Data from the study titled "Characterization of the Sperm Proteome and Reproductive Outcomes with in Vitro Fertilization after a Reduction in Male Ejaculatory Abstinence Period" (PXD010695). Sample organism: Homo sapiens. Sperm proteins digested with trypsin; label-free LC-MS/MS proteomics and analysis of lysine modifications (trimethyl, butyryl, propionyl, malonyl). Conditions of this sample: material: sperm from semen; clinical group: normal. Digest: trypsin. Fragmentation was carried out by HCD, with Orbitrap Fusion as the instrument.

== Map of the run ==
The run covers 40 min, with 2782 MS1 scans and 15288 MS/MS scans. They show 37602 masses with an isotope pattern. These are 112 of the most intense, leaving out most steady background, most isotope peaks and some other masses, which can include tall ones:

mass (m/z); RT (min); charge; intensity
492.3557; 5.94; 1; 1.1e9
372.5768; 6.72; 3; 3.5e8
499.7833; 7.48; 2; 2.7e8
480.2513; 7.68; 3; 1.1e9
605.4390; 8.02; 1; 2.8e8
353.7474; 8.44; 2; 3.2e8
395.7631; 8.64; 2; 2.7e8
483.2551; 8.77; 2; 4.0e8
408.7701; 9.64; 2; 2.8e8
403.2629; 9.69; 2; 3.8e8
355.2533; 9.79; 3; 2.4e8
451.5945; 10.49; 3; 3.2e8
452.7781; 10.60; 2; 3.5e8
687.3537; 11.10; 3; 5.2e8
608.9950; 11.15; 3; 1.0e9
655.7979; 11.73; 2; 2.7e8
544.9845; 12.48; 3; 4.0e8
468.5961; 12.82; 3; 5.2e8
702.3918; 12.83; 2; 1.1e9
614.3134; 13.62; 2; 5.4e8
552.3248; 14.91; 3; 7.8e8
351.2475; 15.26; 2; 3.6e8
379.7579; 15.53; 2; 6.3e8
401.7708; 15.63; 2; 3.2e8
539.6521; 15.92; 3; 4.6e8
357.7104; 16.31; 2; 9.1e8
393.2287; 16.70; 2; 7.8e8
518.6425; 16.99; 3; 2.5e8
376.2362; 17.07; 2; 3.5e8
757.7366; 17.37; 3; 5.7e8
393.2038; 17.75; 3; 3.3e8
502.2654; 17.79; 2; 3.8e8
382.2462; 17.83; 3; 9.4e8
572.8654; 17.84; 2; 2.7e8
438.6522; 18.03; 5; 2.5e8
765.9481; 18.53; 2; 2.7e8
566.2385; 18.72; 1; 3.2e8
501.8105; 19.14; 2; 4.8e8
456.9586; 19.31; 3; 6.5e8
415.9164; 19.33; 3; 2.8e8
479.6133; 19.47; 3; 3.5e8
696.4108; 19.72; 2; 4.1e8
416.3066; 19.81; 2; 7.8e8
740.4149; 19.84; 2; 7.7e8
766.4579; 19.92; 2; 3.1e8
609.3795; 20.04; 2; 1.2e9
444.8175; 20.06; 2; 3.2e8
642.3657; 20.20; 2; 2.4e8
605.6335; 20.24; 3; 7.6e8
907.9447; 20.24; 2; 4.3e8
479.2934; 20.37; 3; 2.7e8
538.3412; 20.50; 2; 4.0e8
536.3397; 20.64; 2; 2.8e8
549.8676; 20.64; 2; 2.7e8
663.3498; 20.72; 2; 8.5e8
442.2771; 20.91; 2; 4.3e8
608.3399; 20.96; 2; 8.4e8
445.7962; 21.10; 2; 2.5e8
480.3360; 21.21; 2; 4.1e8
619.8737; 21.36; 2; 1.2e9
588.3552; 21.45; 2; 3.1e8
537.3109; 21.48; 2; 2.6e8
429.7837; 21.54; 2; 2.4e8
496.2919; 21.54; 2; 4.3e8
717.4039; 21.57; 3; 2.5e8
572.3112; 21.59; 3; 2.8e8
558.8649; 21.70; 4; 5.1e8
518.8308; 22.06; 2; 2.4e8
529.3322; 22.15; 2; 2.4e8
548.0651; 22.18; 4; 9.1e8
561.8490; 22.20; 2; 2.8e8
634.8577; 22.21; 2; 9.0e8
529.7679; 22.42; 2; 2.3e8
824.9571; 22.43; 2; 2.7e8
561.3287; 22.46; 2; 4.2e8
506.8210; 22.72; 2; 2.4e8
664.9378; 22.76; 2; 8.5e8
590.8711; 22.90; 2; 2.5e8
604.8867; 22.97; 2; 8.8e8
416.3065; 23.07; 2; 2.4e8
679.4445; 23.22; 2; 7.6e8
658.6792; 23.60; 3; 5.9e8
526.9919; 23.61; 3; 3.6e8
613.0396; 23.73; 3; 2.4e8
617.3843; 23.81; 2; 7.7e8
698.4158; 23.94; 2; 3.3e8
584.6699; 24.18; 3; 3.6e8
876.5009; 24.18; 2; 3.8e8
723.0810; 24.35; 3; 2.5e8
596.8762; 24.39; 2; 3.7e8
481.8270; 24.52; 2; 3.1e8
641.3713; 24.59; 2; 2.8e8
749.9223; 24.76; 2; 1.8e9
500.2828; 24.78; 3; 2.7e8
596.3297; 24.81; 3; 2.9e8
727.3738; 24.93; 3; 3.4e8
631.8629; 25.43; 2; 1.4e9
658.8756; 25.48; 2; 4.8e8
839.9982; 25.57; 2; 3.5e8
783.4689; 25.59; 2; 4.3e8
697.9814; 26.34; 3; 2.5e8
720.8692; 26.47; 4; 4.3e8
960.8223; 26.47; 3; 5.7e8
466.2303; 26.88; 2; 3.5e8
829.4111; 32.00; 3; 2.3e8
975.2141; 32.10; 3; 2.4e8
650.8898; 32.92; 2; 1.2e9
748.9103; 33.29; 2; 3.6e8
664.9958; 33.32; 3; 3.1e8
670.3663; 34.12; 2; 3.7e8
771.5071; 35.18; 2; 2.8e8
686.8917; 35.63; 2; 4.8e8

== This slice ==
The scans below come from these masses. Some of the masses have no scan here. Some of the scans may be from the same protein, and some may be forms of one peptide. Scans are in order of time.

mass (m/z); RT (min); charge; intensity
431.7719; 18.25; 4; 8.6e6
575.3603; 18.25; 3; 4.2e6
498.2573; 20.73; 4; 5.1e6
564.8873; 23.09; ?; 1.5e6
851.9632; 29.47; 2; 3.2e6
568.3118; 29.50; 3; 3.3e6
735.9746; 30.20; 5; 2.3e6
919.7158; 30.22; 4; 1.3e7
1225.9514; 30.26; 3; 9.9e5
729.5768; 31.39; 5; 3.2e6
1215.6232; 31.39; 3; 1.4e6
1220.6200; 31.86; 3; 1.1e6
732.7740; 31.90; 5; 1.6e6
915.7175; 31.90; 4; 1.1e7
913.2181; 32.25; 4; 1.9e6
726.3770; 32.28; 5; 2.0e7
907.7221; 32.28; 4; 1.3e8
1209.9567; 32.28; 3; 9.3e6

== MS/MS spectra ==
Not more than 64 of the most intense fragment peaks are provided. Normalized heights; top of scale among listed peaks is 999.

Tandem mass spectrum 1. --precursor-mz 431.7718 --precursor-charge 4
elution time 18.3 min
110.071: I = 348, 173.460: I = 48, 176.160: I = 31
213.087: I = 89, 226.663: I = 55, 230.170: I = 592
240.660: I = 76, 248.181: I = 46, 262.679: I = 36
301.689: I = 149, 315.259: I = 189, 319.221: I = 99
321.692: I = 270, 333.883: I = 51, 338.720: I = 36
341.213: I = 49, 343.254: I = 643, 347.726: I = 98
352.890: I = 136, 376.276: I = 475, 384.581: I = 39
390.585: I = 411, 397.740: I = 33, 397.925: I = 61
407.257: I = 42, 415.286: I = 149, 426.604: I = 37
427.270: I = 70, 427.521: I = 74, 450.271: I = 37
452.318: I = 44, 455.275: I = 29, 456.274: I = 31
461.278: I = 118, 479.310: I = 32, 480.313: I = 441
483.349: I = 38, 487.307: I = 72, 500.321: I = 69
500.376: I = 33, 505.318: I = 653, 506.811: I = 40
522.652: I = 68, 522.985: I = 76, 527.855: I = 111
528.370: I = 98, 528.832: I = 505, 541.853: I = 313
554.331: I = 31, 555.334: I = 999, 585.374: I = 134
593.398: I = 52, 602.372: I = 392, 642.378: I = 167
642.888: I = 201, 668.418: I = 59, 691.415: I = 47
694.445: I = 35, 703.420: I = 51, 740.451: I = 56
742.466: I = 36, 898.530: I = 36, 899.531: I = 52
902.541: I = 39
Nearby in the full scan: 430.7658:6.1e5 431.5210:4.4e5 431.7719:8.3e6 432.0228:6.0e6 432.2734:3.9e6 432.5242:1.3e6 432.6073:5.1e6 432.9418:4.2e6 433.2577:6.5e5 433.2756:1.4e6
Peptide candidates:
- [TMT6plex]-LPN[Deamidated]LGK[TMT6plex]HEK[TMT6plex]: very high, 99%
Labelled peaks: 110.07 = imm. H | 213.09 = int PN[Deamidated] | 230.17 = tag ion | 315.26 = a1 | 321.69 = y3^2 | 333.88 = y4^3 | 343.25 = b1 | 352.89 = y5^3 | 376.28 = y1 | 390.59 = y6^3 | 407.26 = b7^3 | 415.29 = int GK[TMT6plex] | 427.27 = prec-18^4 | 427.52 = prec-18^4 13C | 450.27 = b8^3 | 461.28 = y8^3 | 487.31 = y2-18 | 500.32 = y4^2 | 505.32 = y2 | 528.37 = int LGK[TMT6plex] | 528.83 = y5^2 | 541.85 = b6^2 | 555.33 = b3 | 585.37 = y6^2 | 642.38 = y3 | 642.89 = y7^2 | 668.42 = b4 | 691.42 = y8^2 | 740.45 = int PN[Deamidated]LGK[TMT6plex]

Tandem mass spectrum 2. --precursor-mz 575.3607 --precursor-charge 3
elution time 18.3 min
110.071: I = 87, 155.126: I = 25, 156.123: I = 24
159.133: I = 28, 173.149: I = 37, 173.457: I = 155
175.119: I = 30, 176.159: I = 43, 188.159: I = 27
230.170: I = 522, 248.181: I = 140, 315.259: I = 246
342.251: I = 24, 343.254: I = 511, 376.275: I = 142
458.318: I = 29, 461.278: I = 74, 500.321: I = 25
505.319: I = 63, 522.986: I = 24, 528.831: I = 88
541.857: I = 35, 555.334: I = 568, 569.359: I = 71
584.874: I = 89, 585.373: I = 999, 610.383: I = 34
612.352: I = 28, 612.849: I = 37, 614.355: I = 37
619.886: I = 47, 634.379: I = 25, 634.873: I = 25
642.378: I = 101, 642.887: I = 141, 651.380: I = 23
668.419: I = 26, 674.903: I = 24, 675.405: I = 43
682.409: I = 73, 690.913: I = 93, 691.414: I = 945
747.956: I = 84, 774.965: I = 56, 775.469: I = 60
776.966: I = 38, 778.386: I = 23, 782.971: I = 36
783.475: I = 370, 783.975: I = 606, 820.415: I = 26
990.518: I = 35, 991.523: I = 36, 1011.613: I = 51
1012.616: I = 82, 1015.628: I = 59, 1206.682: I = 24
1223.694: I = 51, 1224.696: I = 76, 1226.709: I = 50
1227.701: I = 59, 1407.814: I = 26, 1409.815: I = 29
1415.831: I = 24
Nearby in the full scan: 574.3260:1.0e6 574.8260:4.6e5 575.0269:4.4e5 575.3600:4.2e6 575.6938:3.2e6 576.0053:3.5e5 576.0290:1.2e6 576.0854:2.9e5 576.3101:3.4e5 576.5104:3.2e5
The same neutral mass as scan 1, in a different charge state and at about the same time. Shared peaks include that scan's y2, y3, y4^2, y5^2, y6^2, y7^2, y8^2 and y8^3.
Peptide candidates:
- [TMT6plex]-LPN[Deamidated]LGK[TMT6plex]HEK[TMT6plex]: very high, 99%
Labelled peaks: 110.07 = imm. H | 230.17 = tag ion | 315.26 = a1 | 343.25 = b1 | 376.28 = y1 | 461.28 = y8^3 | 500.32 = y4^2 | 505.32 = y2 | 528.83 = y5^2 | 541.86 = b6^2 | 555.33 = b3 | 569.36 = prec-18^3 | 585.37 = y6^2 | 610.38 = b7^2 | 634.38 = y7-17^2 | 642.38 = y3 | 642.89 = y7^2 | 668.42 = b4 | 674.90 = b8^2 | 682.41 = y8-18^2 | 691.41 = y8^2

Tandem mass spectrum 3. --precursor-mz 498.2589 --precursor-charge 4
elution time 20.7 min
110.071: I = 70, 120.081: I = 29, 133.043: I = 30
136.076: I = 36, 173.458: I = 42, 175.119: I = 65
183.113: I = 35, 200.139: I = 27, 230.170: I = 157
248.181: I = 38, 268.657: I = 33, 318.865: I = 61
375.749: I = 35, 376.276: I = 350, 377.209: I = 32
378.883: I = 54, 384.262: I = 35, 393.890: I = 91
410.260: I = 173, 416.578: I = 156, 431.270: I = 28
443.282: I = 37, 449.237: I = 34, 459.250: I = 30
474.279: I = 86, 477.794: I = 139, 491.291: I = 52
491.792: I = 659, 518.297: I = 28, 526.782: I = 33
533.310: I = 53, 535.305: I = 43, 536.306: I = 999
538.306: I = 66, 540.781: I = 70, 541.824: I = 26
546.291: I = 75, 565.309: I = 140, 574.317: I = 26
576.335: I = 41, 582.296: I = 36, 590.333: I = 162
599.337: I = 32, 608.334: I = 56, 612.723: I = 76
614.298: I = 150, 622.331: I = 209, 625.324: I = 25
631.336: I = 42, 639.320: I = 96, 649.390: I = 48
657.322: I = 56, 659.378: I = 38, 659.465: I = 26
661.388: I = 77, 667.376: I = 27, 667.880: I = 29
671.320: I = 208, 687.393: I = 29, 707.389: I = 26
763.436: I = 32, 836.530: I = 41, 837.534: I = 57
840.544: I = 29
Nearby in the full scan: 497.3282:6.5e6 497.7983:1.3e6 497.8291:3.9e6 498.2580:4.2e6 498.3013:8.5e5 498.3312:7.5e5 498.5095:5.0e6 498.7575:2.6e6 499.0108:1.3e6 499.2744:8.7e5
Peptide candidates: unidentified

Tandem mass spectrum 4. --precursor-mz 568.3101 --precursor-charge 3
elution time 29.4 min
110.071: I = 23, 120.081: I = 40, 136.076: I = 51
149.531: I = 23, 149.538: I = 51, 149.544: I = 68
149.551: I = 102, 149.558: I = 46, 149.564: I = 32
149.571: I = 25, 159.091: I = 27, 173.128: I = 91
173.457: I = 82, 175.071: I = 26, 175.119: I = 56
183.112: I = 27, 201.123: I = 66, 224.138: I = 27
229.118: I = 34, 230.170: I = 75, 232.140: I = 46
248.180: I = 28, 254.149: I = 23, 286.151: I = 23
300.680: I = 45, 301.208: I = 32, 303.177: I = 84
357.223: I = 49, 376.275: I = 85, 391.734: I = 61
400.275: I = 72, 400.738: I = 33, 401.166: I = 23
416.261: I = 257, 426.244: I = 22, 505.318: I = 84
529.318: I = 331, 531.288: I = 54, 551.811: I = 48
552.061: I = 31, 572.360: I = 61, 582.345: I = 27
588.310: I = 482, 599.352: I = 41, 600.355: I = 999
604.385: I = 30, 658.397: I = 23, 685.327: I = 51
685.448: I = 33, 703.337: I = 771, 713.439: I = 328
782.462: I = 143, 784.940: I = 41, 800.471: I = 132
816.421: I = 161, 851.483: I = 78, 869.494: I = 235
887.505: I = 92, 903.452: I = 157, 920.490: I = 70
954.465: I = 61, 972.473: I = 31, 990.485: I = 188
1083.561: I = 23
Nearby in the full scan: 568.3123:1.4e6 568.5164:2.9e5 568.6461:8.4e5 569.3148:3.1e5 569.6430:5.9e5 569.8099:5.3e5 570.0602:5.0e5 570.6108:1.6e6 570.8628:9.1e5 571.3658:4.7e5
Peptide candidates:
- [TMT6plex]-AVEALSSLDGDLAGR: very high, 99%
Labelled peaks: 173.13 = int LS-28 | 175.07 = int SS | 175.12 = y1 | 183.11 = int LS-18 | 201.12 = int LS | 229.12 = int VE | 230.17 = tag ion | 232.14 = y2 | 286.15 = y3-17 | 301.21 = b1 | 303.18 = y3 | 400.28 = b2 | 401.17 = int LDGD | 416.26 = y4 | 529.32 = b3 | 531.29 = y5 | 572.36 = a4 | 582.35 = b4-18 | 588.31 = y6 | 600.36 = b4 | 685.33 = y7-18 | 685.45 = a5 | 703.34 = y7 | 713.44 = b5 | 782.46 = b6-18 | 800.47 = b6 | 816.42 = y8 | 869.49 = b7-18 | 887.51 = b7 | 903.45 = y9 | 972.47 = y10-18 | 990.49 = y10

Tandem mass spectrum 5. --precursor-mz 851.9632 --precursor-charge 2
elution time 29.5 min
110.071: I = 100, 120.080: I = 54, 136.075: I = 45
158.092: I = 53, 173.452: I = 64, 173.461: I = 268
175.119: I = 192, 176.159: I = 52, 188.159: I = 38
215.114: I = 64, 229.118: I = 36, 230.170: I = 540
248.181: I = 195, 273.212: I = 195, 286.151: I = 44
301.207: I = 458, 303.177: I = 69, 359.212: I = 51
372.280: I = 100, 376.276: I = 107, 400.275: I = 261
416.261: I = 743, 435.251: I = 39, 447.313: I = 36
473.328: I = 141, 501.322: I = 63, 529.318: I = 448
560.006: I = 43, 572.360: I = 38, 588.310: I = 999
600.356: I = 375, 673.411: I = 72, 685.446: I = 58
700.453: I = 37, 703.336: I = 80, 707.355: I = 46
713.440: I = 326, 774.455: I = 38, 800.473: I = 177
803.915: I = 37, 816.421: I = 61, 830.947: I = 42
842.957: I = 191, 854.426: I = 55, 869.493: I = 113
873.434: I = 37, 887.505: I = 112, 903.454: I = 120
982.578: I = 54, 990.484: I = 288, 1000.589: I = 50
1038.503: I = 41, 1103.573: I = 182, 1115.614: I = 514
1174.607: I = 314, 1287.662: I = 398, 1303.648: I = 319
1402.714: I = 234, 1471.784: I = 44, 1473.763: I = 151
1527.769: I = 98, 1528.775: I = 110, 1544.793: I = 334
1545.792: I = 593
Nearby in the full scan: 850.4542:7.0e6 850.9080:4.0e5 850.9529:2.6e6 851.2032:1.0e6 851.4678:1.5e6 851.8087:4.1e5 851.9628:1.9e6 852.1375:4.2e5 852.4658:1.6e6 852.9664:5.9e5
The same neutral mass as scan 4, at another charge and at about the same time. Recurring here: that scan's y1, y3, y4, y6, y7, y8, y9 and y10.
Peptide candidates:
- [TMT6plex]-AVEALSSLDGDLAGR: very high, 99%
Labelled peaks: 158.09 = y1-17 | 175.12 = y1 | 215.11 = y2-17 | 229.12 = int VE | 230.17 = tag ion | 273.21 = a1 | 286.15 = y3-17 | 301.21 = b1 | 303.18 = y3 | 372.28 = a2 | 400.28 = b2 | 416.26 = y4 | 501.32 = a3 | 529.32 = b3 | 572.36 = a4 | 588.31 = y6 | 600.36 = b4 | 685.45 = a5 | 703.34 = y7 | 713.44 = b5 | 800.47 = b6 | 816.42 = y8 | 842.96 = prec-18^2 | 869.49 = b7-18 | 887.51 = b7 | 903.45 = y9 | 982.58 = b8-18 | 990.48 = y10 | 1000.59 = b8 | 1103.57 = y11 | 1115.61 = b9 | 1174.61 = y12 | 1287.66 = b11 | 1303.65 = y13 | 1402.71 = y14 | 1471.78 = b13

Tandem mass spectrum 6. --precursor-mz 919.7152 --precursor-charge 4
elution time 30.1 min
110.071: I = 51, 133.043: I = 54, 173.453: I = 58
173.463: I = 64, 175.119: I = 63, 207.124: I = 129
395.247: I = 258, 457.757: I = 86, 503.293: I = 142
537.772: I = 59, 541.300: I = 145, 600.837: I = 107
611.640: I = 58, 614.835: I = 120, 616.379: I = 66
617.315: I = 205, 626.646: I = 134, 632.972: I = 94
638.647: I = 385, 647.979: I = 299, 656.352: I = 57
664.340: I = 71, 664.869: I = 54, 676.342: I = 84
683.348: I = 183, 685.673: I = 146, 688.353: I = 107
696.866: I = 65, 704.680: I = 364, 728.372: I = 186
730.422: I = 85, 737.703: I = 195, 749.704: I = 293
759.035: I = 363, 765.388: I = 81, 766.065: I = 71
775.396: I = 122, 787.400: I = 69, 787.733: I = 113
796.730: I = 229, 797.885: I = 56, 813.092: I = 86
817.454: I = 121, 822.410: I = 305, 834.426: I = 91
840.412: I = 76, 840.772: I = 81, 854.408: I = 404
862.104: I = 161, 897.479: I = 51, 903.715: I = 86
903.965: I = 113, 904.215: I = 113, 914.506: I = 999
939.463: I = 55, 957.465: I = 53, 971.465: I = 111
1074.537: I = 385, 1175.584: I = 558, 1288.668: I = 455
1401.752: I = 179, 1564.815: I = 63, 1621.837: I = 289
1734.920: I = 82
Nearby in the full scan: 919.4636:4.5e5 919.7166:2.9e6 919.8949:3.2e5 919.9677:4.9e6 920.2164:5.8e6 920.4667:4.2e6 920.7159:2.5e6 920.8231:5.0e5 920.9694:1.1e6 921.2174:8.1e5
Peptide candidates:
- [TMT6plex]-SK[TMT6plex]DYEFM[Oxidation]W[Dioxidation]NPHLGYILTC[Carbamidomethyl]PSNLGTGLR: high, 85%
Labelled peaks: 110.07 = imm. H | 133.04 = imm. C(cam) | 175.12 = y1 | 395.25 = b3^2 | 457.76 = y9^2 | 503.29 = y5 | 537.77 = y10^2 | 541.30 = b5^2 | 614.84 = b6^2 | 616.38 = y6 | 647.98 = b11^3 | 685.67 = b12^3 | 688.35 = b7^2 | 704.68 = b13^3 | 730.42 = y7 | 759.04 = b14^3 | 796.73 = b15^3 | 817.45 = y8 | 834.43 = b16^3 | 854.41 = b9^2 | 897.48 = y9-17 | 903.72 = prec-64^4 | 903.97 = prec-64^4 13C | 904.22 = prec-64^4 13C2 | 914.51 = y9 | 971.47 = b11^2 | 1074.54 = y10 | 1175.58 = y11 | 1288.67 = y12 | 1401.75 = y13 | 1564.82 = y14 | 1621.84 = y15 | 1734.92 = y16

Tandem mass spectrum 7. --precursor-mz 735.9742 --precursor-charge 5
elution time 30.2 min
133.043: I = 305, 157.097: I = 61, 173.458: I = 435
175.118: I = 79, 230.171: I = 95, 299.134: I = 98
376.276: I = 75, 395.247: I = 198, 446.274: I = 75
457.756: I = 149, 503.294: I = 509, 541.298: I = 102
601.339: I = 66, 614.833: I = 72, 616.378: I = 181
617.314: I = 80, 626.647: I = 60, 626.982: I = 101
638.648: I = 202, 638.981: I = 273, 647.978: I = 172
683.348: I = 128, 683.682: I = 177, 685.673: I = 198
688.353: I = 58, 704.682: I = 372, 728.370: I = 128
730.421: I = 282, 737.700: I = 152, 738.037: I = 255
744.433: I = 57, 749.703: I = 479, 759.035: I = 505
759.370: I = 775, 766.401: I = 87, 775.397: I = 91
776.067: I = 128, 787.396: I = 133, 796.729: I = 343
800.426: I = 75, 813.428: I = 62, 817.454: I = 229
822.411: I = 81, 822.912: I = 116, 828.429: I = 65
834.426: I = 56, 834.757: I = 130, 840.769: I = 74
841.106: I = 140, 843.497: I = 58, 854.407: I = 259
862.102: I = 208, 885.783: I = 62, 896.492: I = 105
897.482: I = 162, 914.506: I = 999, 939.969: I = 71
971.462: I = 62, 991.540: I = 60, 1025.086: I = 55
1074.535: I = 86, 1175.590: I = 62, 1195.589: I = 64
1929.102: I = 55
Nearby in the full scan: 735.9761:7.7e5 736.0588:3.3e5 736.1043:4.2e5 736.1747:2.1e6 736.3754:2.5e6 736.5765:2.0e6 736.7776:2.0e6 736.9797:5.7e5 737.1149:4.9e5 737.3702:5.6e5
The same neutral mass as scan 6, in a different charge state and at about the same time. Shared peaks include scan 6's y5, y6, y7, y8, y9, y9^2, y10 and y11.
Peptide candidates:
- [TMT6plex]-SK[TMT6plex]DYEFM[Oxidation]W[Dioxidation]NPHLGYILTC[Carbamidomethyl]PSNLGTGLR: high, 85%
Labelled peaks: 133.04 = imm. C(cam) | 175.12 = y1 | 230.17 = tag ion | 299.13 = int PSN | 395.25 = b3^2 | 446.27 = y4 | 457.76 = y9^2 | 503.29 = y5 | 541.30 = b5^2 | 614.83 = b6^2 | 616.38 = y6 | 647.98 = b11^3 | 685.67 = b12^3 | 688.35 = b7^2 | 704.68 = b13^3 | 730.42 = y7 | 759.04 = b14^3 | 759.37 = b14^3 13C | 796.73 = b15^3 | 800.43 = y8-17 | 817.45 = y8 | 834.43 = b16^3 | 834.76 = b16^3 13C | 854.41 = b9^2 | 896.49 = y9-18 | 897.48 = y9-17 | 914.51 = y9 | 971.46 = b11^2 | 1074.54 = y10 | 1175.59 = y11

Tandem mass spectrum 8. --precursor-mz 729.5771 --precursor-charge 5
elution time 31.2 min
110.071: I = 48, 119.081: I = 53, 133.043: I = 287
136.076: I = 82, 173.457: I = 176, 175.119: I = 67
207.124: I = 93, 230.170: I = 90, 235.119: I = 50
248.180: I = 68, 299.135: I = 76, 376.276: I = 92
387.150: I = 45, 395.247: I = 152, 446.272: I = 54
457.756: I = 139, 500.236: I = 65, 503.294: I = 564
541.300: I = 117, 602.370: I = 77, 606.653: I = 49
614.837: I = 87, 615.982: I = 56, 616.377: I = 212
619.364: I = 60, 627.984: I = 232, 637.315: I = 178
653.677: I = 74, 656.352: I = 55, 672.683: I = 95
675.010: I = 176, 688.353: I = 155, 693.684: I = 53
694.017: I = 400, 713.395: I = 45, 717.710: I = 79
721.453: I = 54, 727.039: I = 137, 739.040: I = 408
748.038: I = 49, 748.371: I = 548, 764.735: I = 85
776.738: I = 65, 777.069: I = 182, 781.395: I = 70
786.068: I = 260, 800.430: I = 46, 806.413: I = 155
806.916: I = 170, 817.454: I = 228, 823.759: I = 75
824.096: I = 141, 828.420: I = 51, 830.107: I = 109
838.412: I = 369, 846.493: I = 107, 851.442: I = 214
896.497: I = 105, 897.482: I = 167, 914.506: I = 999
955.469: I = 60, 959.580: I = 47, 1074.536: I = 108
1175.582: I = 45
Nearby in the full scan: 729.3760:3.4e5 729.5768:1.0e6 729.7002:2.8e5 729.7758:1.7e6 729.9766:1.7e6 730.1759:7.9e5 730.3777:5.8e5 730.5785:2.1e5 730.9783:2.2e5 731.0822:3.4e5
Compared with scan 6, this peptide measures about 31.98 Da lighter. Recurring here: scan 6's y1, y5, y6, y8, y9, y9^2, y10 and y11. Shifted by that mass, divided by the ion's charge: that scan's b9^2 to 838.41, b11^2 to 955.47, b11^3 to 637.32, b12^3 to 675.01, b13^3 to 694.02.
Peptide candidates:
- [TMT6plex]-SK[TMT6plex]DYEFM[Oxidation]WNPHLGYILTC[Carbamidomethyl]PSNLGTGLR: very high, 99%
Labelled peaks: 110.07 = imm. H | 133.04 = imm. C(cam) | 136.08 = imm. Y | 175.12 = y1 | 207.12 = int PH-28 | 230.17 = tag ion | 235.12 = int PH | 299.14 = int PSN | 395.25 = b3^2 | 446.27 = y4 | 457.76 = y9^2 | 503.29 = y5 | 541.30 = b5^2 | 614.84 = b6^2 | 616.38 = y6 | 637.32 = b11^3 | 675.01 = b12^3 | 688.35 = b7^2 | 694.02 = b13^3 | 713.40 = y7-17 | 748.37 = b14^3 | 781.40 = b8^2 | 786.07 = b15^3 | 800.43 = y8-17 | 817.45 = y8 | 823.76 = b16^3 | 824.10 = b16^3 13C | 838.41 = b9^2 | 896.50 = y9-18 | 897.48 = y9-17 | 914.51 = y9 | 955.47 = b11^2 | 1074.54 = y10 | 1175.58 = y11

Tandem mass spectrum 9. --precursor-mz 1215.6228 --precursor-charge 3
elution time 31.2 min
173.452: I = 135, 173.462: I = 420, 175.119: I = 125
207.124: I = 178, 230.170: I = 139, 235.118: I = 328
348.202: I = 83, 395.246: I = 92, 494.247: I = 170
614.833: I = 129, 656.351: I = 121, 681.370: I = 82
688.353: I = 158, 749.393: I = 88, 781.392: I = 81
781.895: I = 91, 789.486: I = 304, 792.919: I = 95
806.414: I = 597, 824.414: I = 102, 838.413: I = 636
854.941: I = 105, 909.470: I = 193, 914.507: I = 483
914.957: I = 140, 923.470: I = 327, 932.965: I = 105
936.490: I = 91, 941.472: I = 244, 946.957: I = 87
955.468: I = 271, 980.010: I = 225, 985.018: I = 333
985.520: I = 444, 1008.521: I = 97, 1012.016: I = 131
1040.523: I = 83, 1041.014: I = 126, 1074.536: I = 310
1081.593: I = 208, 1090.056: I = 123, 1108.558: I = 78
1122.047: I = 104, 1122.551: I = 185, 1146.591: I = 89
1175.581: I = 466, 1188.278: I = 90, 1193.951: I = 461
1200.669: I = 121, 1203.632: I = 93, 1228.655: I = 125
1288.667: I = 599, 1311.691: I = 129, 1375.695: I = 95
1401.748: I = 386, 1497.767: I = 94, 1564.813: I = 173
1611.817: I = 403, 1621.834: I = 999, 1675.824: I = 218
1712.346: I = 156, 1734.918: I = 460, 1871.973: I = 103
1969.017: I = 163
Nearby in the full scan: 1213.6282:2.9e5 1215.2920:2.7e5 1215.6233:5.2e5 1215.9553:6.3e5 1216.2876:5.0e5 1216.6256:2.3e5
Peptide candidates:
- [TMT6plex]-SK[TMT6plex]DYEFM[Oxidation]WNPHLGYILTC[Carbamidomethyl]PSNLGTGLR selected as M+1: very high, 99%
Labelled peaks: 175.12 = y1 | 207.12 = int PH-28 | 230.17 = tag ion | 235.12 = int PH | 348.20 = int PHL | 395.25 = b3^2 | 614.83 = b6^2 | 681.37 = int PHLGYI | 688.35 = b7^2 | 781.39 = b8^2 | 781.90 = b8^2 13C | 789.49 = b3 | 838.41 = b9^2 | 914.51 = y9 | 936.49 = y17^2 | 946.96 = b11-17^2 | 955.47 = b11^2 | 985.02 = y18^2 | 985.52 = y18^2 13C | 1012.02 = b12^2 | 1040.52 = b13^2 | 1074.54 = y10 | 1081.59 = b5 | 1122.05 = b14^2 | 1122.55 = b14^2 13C | 1175.58 = y11 | 1193.95 = prec-64^3 | 1200.67 = a6 | 1228.66 = b6 | 1288.67 = y12 | 1311.69 = b7-64 | 1375.70 = b7 | 1401.75 = y13 | 1497.77 = b8-64 | 1564.81 = y14 | 1611.82 = b9-64 | 1621.83 = y15 | 1675.82 = b9 | 1734.92 = y16 | 1871.97 = y17 | 1969.02 = y18

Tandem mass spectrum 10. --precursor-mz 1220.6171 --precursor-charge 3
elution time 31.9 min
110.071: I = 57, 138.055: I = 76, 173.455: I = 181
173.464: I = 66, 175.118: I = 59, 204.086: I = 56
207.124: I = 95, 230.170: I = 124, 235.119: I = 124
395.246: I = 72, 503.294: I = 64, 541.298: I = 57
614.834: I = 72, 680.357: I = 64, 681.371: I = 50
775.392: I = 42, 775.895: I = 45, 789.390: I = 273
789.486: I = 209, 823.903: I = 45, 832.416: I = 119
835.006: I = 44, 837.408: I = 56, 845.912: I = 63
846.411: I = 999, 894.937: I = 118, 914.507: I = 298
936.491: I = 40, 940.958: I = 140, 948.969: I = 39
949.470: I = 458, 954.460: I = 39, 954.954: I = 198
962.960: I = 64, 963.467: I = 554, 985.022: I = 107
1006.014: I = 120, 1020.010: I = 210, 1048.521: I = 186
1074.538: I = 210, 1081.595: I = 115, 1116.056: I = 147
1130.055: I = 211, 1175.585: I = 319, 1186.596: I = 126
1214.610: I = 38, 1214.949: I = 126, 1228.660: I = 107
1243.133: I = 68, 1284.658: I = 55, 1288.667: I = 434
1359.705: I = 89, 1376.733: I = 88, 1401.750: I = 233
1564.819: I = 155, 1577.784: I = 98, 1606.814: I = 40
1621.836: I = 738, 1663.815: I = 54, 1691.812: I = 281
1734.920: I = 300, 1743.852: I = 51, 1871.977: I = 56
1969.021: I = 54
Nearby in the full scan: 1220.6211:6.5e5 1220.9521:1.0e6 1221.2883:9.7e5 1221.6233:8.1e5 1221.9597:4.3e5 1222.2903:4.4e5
Compared with scan 6, this peptide measures about 16.00 Da lighter. Shared peaks include scan 6's y9, y10, y11, y12, y13, y14, y15 and y16. Shifted by that mass, divided by the ion's charge: that scan's b7^2 to 680.36, b9^2 to 846.41, b11^2 to 963.47.
Peptide candidates:
- [TMT6plex]-SK[TMT6plex]DYEFMW[Dioxidation]NPHLGYILTC[Carbamidomethyl]PSNLGTGLR: high, 90%
Labelled peaks: 110.07 = imm. H | 175.12 = y1 | 207.12 = int PH-28 | 230.17 = tag ion | 235.12 = int PH | 395.25 = b3^2 | 503.29 = y5 | 541.30 = b5^2 | 614.83 = b6^2 | 680.36 = b7^2 | 681.37 = int PHLGYI | 789.39 = b8^2 | 789.49 = b3 | 837.41 = b9-18^2 | 846.41 = b9^2 | 894.94 = b10^2 | 914.51 = y9 | 936.49 = y17^2 | 954.46 = b11-18^2 | 954.95 = b11-17^2 | 963.47 = b11^2 | 985.02 = y18^2 | 1020.01 = b12^2 | 1048.52 = b13^2 | 1074.54 = y10 | 1081.60 = b5 | 1130.06 = b14^2 | 1175.59 = y11 | 1186.60 = b15^2 | 1214.61 = prec-18^3 | 1214.95 = prec-17^3 | 1228.66 = b6 | 1243.13 = b16^2 | 1284.66 = b17-18^2 | 1288.67 = y12 | 1359.71 = b7 | 1401.75 = y13 | 1564.82 = y14 | 1577.78 = b8 | 1621.84 = y15 | 1663.82 = y26-17^2 | 1691.81 = b9 | 1734.92 = y16 | 1871.98 = y17 | 1969.02 = y18

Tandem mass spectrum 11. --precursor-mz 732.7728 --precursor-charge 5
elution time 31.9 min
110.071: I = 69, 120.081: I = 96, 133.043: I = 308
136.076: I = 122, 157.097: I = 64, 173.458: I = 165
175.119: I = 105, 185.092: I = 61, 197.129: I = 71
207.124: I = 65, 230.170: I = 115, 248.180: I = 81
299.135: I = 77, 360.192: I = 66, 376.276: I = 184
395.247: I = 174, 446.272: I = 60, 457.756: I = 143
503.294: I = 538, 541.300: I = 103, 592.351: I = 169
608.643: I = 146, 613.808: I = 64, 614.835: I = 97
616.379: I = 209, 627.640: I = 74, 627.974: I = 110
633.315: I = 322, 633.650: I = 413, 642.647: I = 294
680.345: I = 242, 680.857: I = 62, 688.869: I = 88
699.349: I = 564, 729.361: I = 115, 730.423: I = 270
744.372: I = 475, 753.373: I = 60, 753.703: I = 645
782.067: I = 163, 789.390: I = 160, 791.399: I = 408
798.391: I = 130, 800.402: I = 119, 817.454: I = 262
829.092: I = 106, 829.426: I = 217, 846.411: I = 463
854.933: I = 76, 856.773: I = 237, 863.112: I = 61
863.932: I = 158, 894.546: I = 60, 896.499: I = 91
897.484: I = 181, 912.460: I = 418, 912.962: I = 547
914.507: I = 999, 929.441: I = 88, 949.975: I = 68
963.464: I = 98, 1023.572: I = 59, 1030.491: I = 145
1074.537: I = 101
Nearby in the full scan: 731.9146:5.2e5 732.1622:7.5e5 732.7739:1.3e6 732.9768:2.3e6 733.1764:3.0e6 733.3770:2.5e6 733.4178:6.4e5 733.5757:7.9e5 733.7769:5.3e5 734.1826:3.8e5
Same neutral mass as scan 10, at another charge and at about the same time. Shared peaks include that scan's b6^2, b8^2, b9^2, b11^2, y1, y5, y9 and y10.
Peptide candidates:
- [TMT6plex]-SK[TMT6plex]DYEFMW[Dioxidation]NPHLGYILTC[Carbamidomethyl]PSNLGTGLR: moderate, 80%
- [TMT6plex]-SK[TMT6plex]DYEFM[Dioxidation]WNPHLGYILTC[Carbamidomethyl]PSNLGTGLR: very low, 5%
Labelled peaks for the leading candidate: 110.07 = imm. H | 120.08 = imm. F | 133.04 = imm. C(cam) | 136.08 = imm. Y | 157.10 = int PS-28 | 175.12 = y1 | 185.09 = int PS | 230.17 = tag ion | 299.14 = int PSN | 395.25 = b3^2 | 446.27 = y4 | 457.76 = y9^2 | 503.29 = y5 | 541.30 = b5^2 | 614.84 = b6^2 | 616.38 = y6 | 642.65 = b11^3 | 699.35 = b13^3 | 730.42 = y7 | 753.70 = b14^3 | 789.39 = b8^2 | 791.40 = b15^3 | 817.45 = y8 | 829.09 = b16^3 | 829.43 = b16^3 13C | 846.41 = b9^2 | 896.50 = y9-18 | 897.48 = y9-17 | 914.51 = y9 | 963.46 = b11^2 | 1074.54 = y10

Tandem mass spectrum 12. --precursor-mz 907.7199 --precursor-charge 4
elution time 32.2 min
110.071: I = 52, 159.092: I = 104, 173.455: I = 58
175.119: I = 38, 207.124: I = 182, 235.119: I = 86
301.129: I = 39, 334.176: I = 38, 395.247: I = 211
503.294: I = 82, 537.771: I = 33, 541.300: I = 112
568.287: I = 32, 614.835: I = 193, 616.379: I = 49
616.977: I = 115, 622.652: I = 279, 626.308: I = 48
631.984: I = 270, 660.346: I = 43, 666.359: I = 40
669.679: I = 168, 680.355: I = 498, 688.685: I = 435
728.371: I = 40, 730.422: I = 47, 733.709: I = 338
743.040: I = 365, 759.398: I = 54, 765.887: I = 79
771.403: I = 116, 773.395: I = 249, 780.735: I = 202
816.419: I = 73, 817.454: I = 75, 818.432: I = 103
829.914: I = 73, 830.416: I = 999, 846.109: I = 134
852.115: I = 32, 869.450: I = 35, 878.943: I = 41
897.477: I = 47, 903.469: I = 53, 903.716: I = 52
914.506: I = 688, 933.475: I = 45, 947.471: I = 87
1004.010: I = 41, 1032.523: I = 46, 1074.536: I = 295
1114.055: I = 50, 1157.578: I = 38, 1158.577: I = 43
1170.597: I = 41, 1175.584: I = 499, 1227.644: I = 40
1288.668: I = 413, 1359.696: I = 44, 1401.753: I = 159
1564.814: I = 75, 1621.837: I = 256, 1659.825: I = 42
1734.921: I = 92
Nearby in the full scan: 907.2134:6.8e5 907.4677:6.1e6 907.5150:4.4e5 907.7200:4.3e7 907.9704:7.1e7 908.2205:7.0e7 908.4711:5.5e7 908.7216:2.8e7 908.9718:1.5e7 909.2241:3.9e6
Relative to scan 8, the neutral mass is about 16.00 Da lighter. Recurring here: that scan's b6^2, y1, y5, y6, y8, y9, y10 and y11. Shifted by that mass, divided by the ion's charge: scan 8's b7^2 to 680.36, b8^2 to 773.40, b9^2 to 830.42, b11^2 to 947.47, b11^3 to 631.98.
Peptide candidates:
- [TMT6plex]-SK[TMT6plex]DYEFMWNPHLGYILTC[Carbamidomethyl]PSNLGTGLR: very high, 98%
Labelled peaks: 110.07 = imm. H | 159.09 = imm. W | 175.12 = y1 | 207.12 = int PH-28 | 235.12 = int PH | 301.13 = int WN | 334.18 = int LGY | 395.25 = b3^2 | 503.29 = y5 | 537.77 = y10^2 | 541.30 = b5^2 | 568.29 = int PHLGY | 614.84 = b6^2 | 616.38 = y6 | 631.98 = b11^3 | 669.68 = b12^3 | 680.36 = b7^2 | 688.69 = b13^3 | 730.42 = y7 | 743.04 = b14^3 | 773.40 = b8^2 | 780.74 = b15^3 | 817.45 = y8 | 818.43 = b16^3 | 830.42 = b9^2 | 852.12 = b17^3 | 878.94 = b10^2 | 897.48 = y9-17 | 903.47 = prec-17^4 | 903.72 = prec-17^4 13C | 914.51 = y9 | 947.47 = b11^2 | 1004.01 = b12^2 | 1032.52 = b13^2 | 1074.54 = y10 | 1114.06 = b14^2 | 1157.58 = y11-18 | 1158.58 = y11-18 13C | 1170.60 = b15^2 | 1175.58 = y11 | 1288.67 = y12 | 1359.70 = b7 | 1401.75 = y13 | 1564.81 = y14 | 1621.84 = y15 | 1659.83 = b9 | 1734.92 = y16

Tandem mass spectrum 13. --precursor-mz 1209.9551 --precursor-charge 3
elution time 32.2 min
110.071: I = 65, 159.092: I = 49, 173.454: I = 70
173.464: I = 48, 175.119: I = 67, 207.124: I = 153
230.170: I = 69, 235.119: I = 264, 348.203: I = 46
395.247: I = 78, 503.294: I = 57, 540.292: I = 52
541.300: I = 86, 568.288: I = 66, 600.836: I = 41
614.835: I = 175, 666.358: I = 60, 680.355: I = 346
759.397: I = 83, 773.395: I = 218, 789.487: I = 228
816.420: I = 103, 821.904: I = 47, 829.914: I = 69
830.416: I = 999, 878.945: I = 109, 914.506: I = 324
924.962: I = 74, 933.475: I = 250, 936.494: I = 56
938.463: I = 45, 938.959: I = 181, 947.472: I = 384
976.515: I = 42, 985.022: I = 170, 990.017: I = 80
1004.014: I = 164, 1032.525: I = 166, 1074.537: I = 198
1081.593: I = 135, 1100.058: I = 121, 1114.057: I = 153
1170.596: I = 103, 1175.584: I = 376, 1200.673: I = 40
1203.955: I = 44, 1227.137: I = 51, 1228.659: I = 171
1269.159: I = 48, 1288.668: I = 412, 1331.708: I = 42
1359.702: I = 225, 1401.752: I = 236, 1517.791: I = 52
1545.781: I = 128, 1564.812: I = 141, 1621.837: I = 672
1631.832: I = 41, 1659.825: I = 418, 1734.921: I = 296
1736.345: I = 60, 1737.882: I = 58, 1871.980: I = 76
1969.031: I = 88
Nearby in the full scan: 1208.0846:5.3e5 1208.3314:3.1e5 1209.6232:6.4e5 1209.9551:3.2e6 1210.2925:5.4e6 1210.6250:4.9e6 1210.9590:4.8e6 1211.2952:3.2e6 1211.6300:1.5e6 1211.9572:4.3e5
The same neutral mass as scan 12, in a different charge state and at about the same time. Recurring here: that scan's y9, y10, y11, y12, y13, y14, y15 and y16.
Peptide candidates:
- [TMT6plex]-SK[TMT6plex]DYEFMWNPHLGYILTC[Carbamidomethyl]PSNLGTGLR: very high, 98%
Labelled peaks: 110.07 = imm. H | 159.09 = imm. W | 175.12 = y1 | 207.12 = int PH-28 | 230.17 = tag ion | 235.12 = int PH | 348.20 = int PHL | 395.25 = b3^2 | 503.29 = y5 | 541.30 = b5^2 | 568.29 = int PHLGY | 614.84 = b6^2 | 680.36 = b7^2 | 773.40 = b8^2 | 789.49 = b3 | 821.90 = b9-17^2 | 830.42 = b9^2 | 878.95 = b10^2 | 914.51 = y9 | 936.49 = y17^2 | 938.46 = b11-18^2 | 938.96 = b11-17^2 | 947.47 = b11^2 | 976.52 = y18-17^2 | 985.02 = y18^2 | 1004.01 = b12^2 | 1032.53 = b13^2 | 1074.54 = y10 | 1081.59 = b5 | 1114.06 = b14^2 | 1170.60 = b15^2 | 1175.58 = y11 | 1200.67 = a6 | 1203.96 = prec-18^3 | 1227.14 = b16^2 | 1228.66 = b6 | 1269.16 = b17-17^2 | 1288.67 = y12 | 1331.71 = a7 | 1359.70 = b7 | 1401.75 = y13 | 1517.79 = a8 | 1545.78 = b8 | 1564.81 = y14 | 1621.84 = y15 | 1631.83 = a9 | 1659.83 = b9 | 1734.92 = y16 | 1871.98 = y17 | 1969.03 = y18

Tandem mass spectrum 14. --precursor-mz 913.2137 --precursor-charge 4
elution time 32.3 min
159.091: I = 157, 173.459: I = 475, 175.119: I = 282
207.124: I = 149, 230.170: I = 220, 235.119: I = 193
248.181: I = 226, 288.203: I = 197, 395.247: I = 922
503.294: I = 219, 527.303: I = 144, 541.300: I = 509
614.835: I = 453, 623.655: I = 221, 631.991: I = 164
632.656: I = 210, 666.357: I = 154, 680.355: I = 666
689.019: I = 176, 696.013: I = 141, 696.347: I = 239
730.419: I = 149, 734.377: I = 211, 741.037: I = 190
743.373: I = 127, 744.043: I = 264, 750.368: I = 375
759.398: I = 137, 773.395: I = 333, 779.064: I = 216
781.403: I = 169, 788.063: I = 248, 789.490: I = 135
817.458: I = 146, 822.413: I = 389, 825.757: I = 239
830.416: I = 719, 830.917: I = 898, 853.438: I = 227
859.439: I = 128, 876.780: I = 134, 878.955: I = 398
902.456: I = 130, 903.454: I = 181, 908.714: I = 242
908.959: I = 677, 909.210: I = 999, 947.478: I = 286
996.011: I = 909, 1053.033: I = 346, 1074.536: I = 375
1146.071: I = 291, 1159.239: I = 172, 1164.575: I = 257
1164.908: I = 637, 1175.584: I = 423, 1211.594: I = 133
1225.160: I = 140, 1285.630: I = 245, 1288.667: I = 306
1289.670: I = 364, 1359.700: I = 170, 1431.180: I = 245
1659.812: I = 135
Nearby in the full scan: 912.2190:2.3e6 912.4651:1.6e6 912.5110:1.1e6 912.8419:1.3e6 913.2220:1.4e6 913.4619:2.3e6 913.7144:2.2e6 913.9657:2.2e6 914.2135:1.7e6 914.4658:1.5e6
Peptide candidates: no peptide assigned

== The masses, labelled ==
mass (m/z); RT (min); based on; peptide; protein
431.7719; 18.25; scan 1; [TMT6plex]-LPN[Deamidated]LGK[TMT6plex]HEK[TMT6plex]; CKB
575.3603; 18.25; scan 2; [TMT6plex]-LPN[Deamidated]LGK[TMT6plex]HEK[TMT6plex]; CKB
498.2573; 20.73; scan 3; unlabelled; -
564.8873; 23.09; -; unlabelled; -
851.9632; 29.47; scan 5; [TMT6plex]-AVEALSSLDGDLAGR; CKB
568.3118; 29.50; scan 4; [TMT6plex]-AVEALSSLDGDLAGR; CKB
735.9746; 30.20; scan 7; [TMT6plex]-SK[TMT6plex]DYEFM[Oxidation]W[Dioxidation]NPHLGYILTC[Carbamidomethyl]PSNLGTGLR; CKB
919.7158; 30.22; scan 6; [TMT6plex]-SK[TMT6plex]DYEFM[Oxidation]W[Dioxidation]NPHLGYILTC[Carbamidomethyl]PSNLGTGLR; CKB
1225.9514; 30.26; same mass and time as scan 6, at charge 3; [TMT6plex]-SK[TMT6plex]DYEFM[Oxidation]W[Dioxidation]NPHLGYILTC[Carbamidomethyl]PSNLGTGLR; CKB
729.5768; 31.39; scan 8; [TMT6plex]-SK[TMT6plex]DYEFM[Oxidation]WNPHLGYILTC[Carbamidomethyl]PSNLGTGLR; CKB
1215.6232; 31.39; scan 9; [TMT6plex]-SK[TMT6plex]DYEFM[Oxidation]WNPHLGYILTC[Carbamidomethyl]PSNLGTGLR selected as M+1; CKB
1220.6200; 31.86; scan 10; [TMT6plex]-SK[TMT6plex]DYEFMW[Dioxidation]NPHLGYILTC[Carbamidomethyl]PSNLGTGLR; CKB
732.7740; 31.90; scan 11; [TMT6plex]-SK[TMT6plex]DYEFMW[Dioxidation]NPHLGYILTC[Carbamidomethyl]PSNLGTGLR (site uncertain); CKB
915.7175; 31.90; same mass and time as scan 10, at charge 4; [TMT6plex]-SK[TMT6plex]DYEFMW[Dioxidation]NPHLGYILTC[Carbamidomethyl]PSNLGTGLR; CKB
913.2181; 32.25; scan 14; unlabelled; -
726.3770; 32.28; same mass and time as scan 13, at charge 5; [TMT6plex]-SK[TMT6plex]DYEFMWNPHLGYILTC[Carbamidomethyl]PSNLGTGLR; CKB
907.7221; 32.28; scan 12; [TMT6plex]-SK[TMT6plex]DYEFMWNPHLGYILTC[Carbamidomethyl]PSNLGTGLR; CKB
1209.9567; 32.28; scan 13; [TMT6plex]-SK[TMT6plex]DYEFMWNPHLGYILTC[Carbamidomethyl]PSNLGTGLR; CKB

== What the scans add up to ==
- Scans 1, 2, 4, 5, 6, 7, 8, 9, 10, 11, 12 and 13: 3 peptides of Creatine kinase B-type (CKB, P12277). These scans cover residues 158-172, 266-292 and 299-307 of its 381 residues.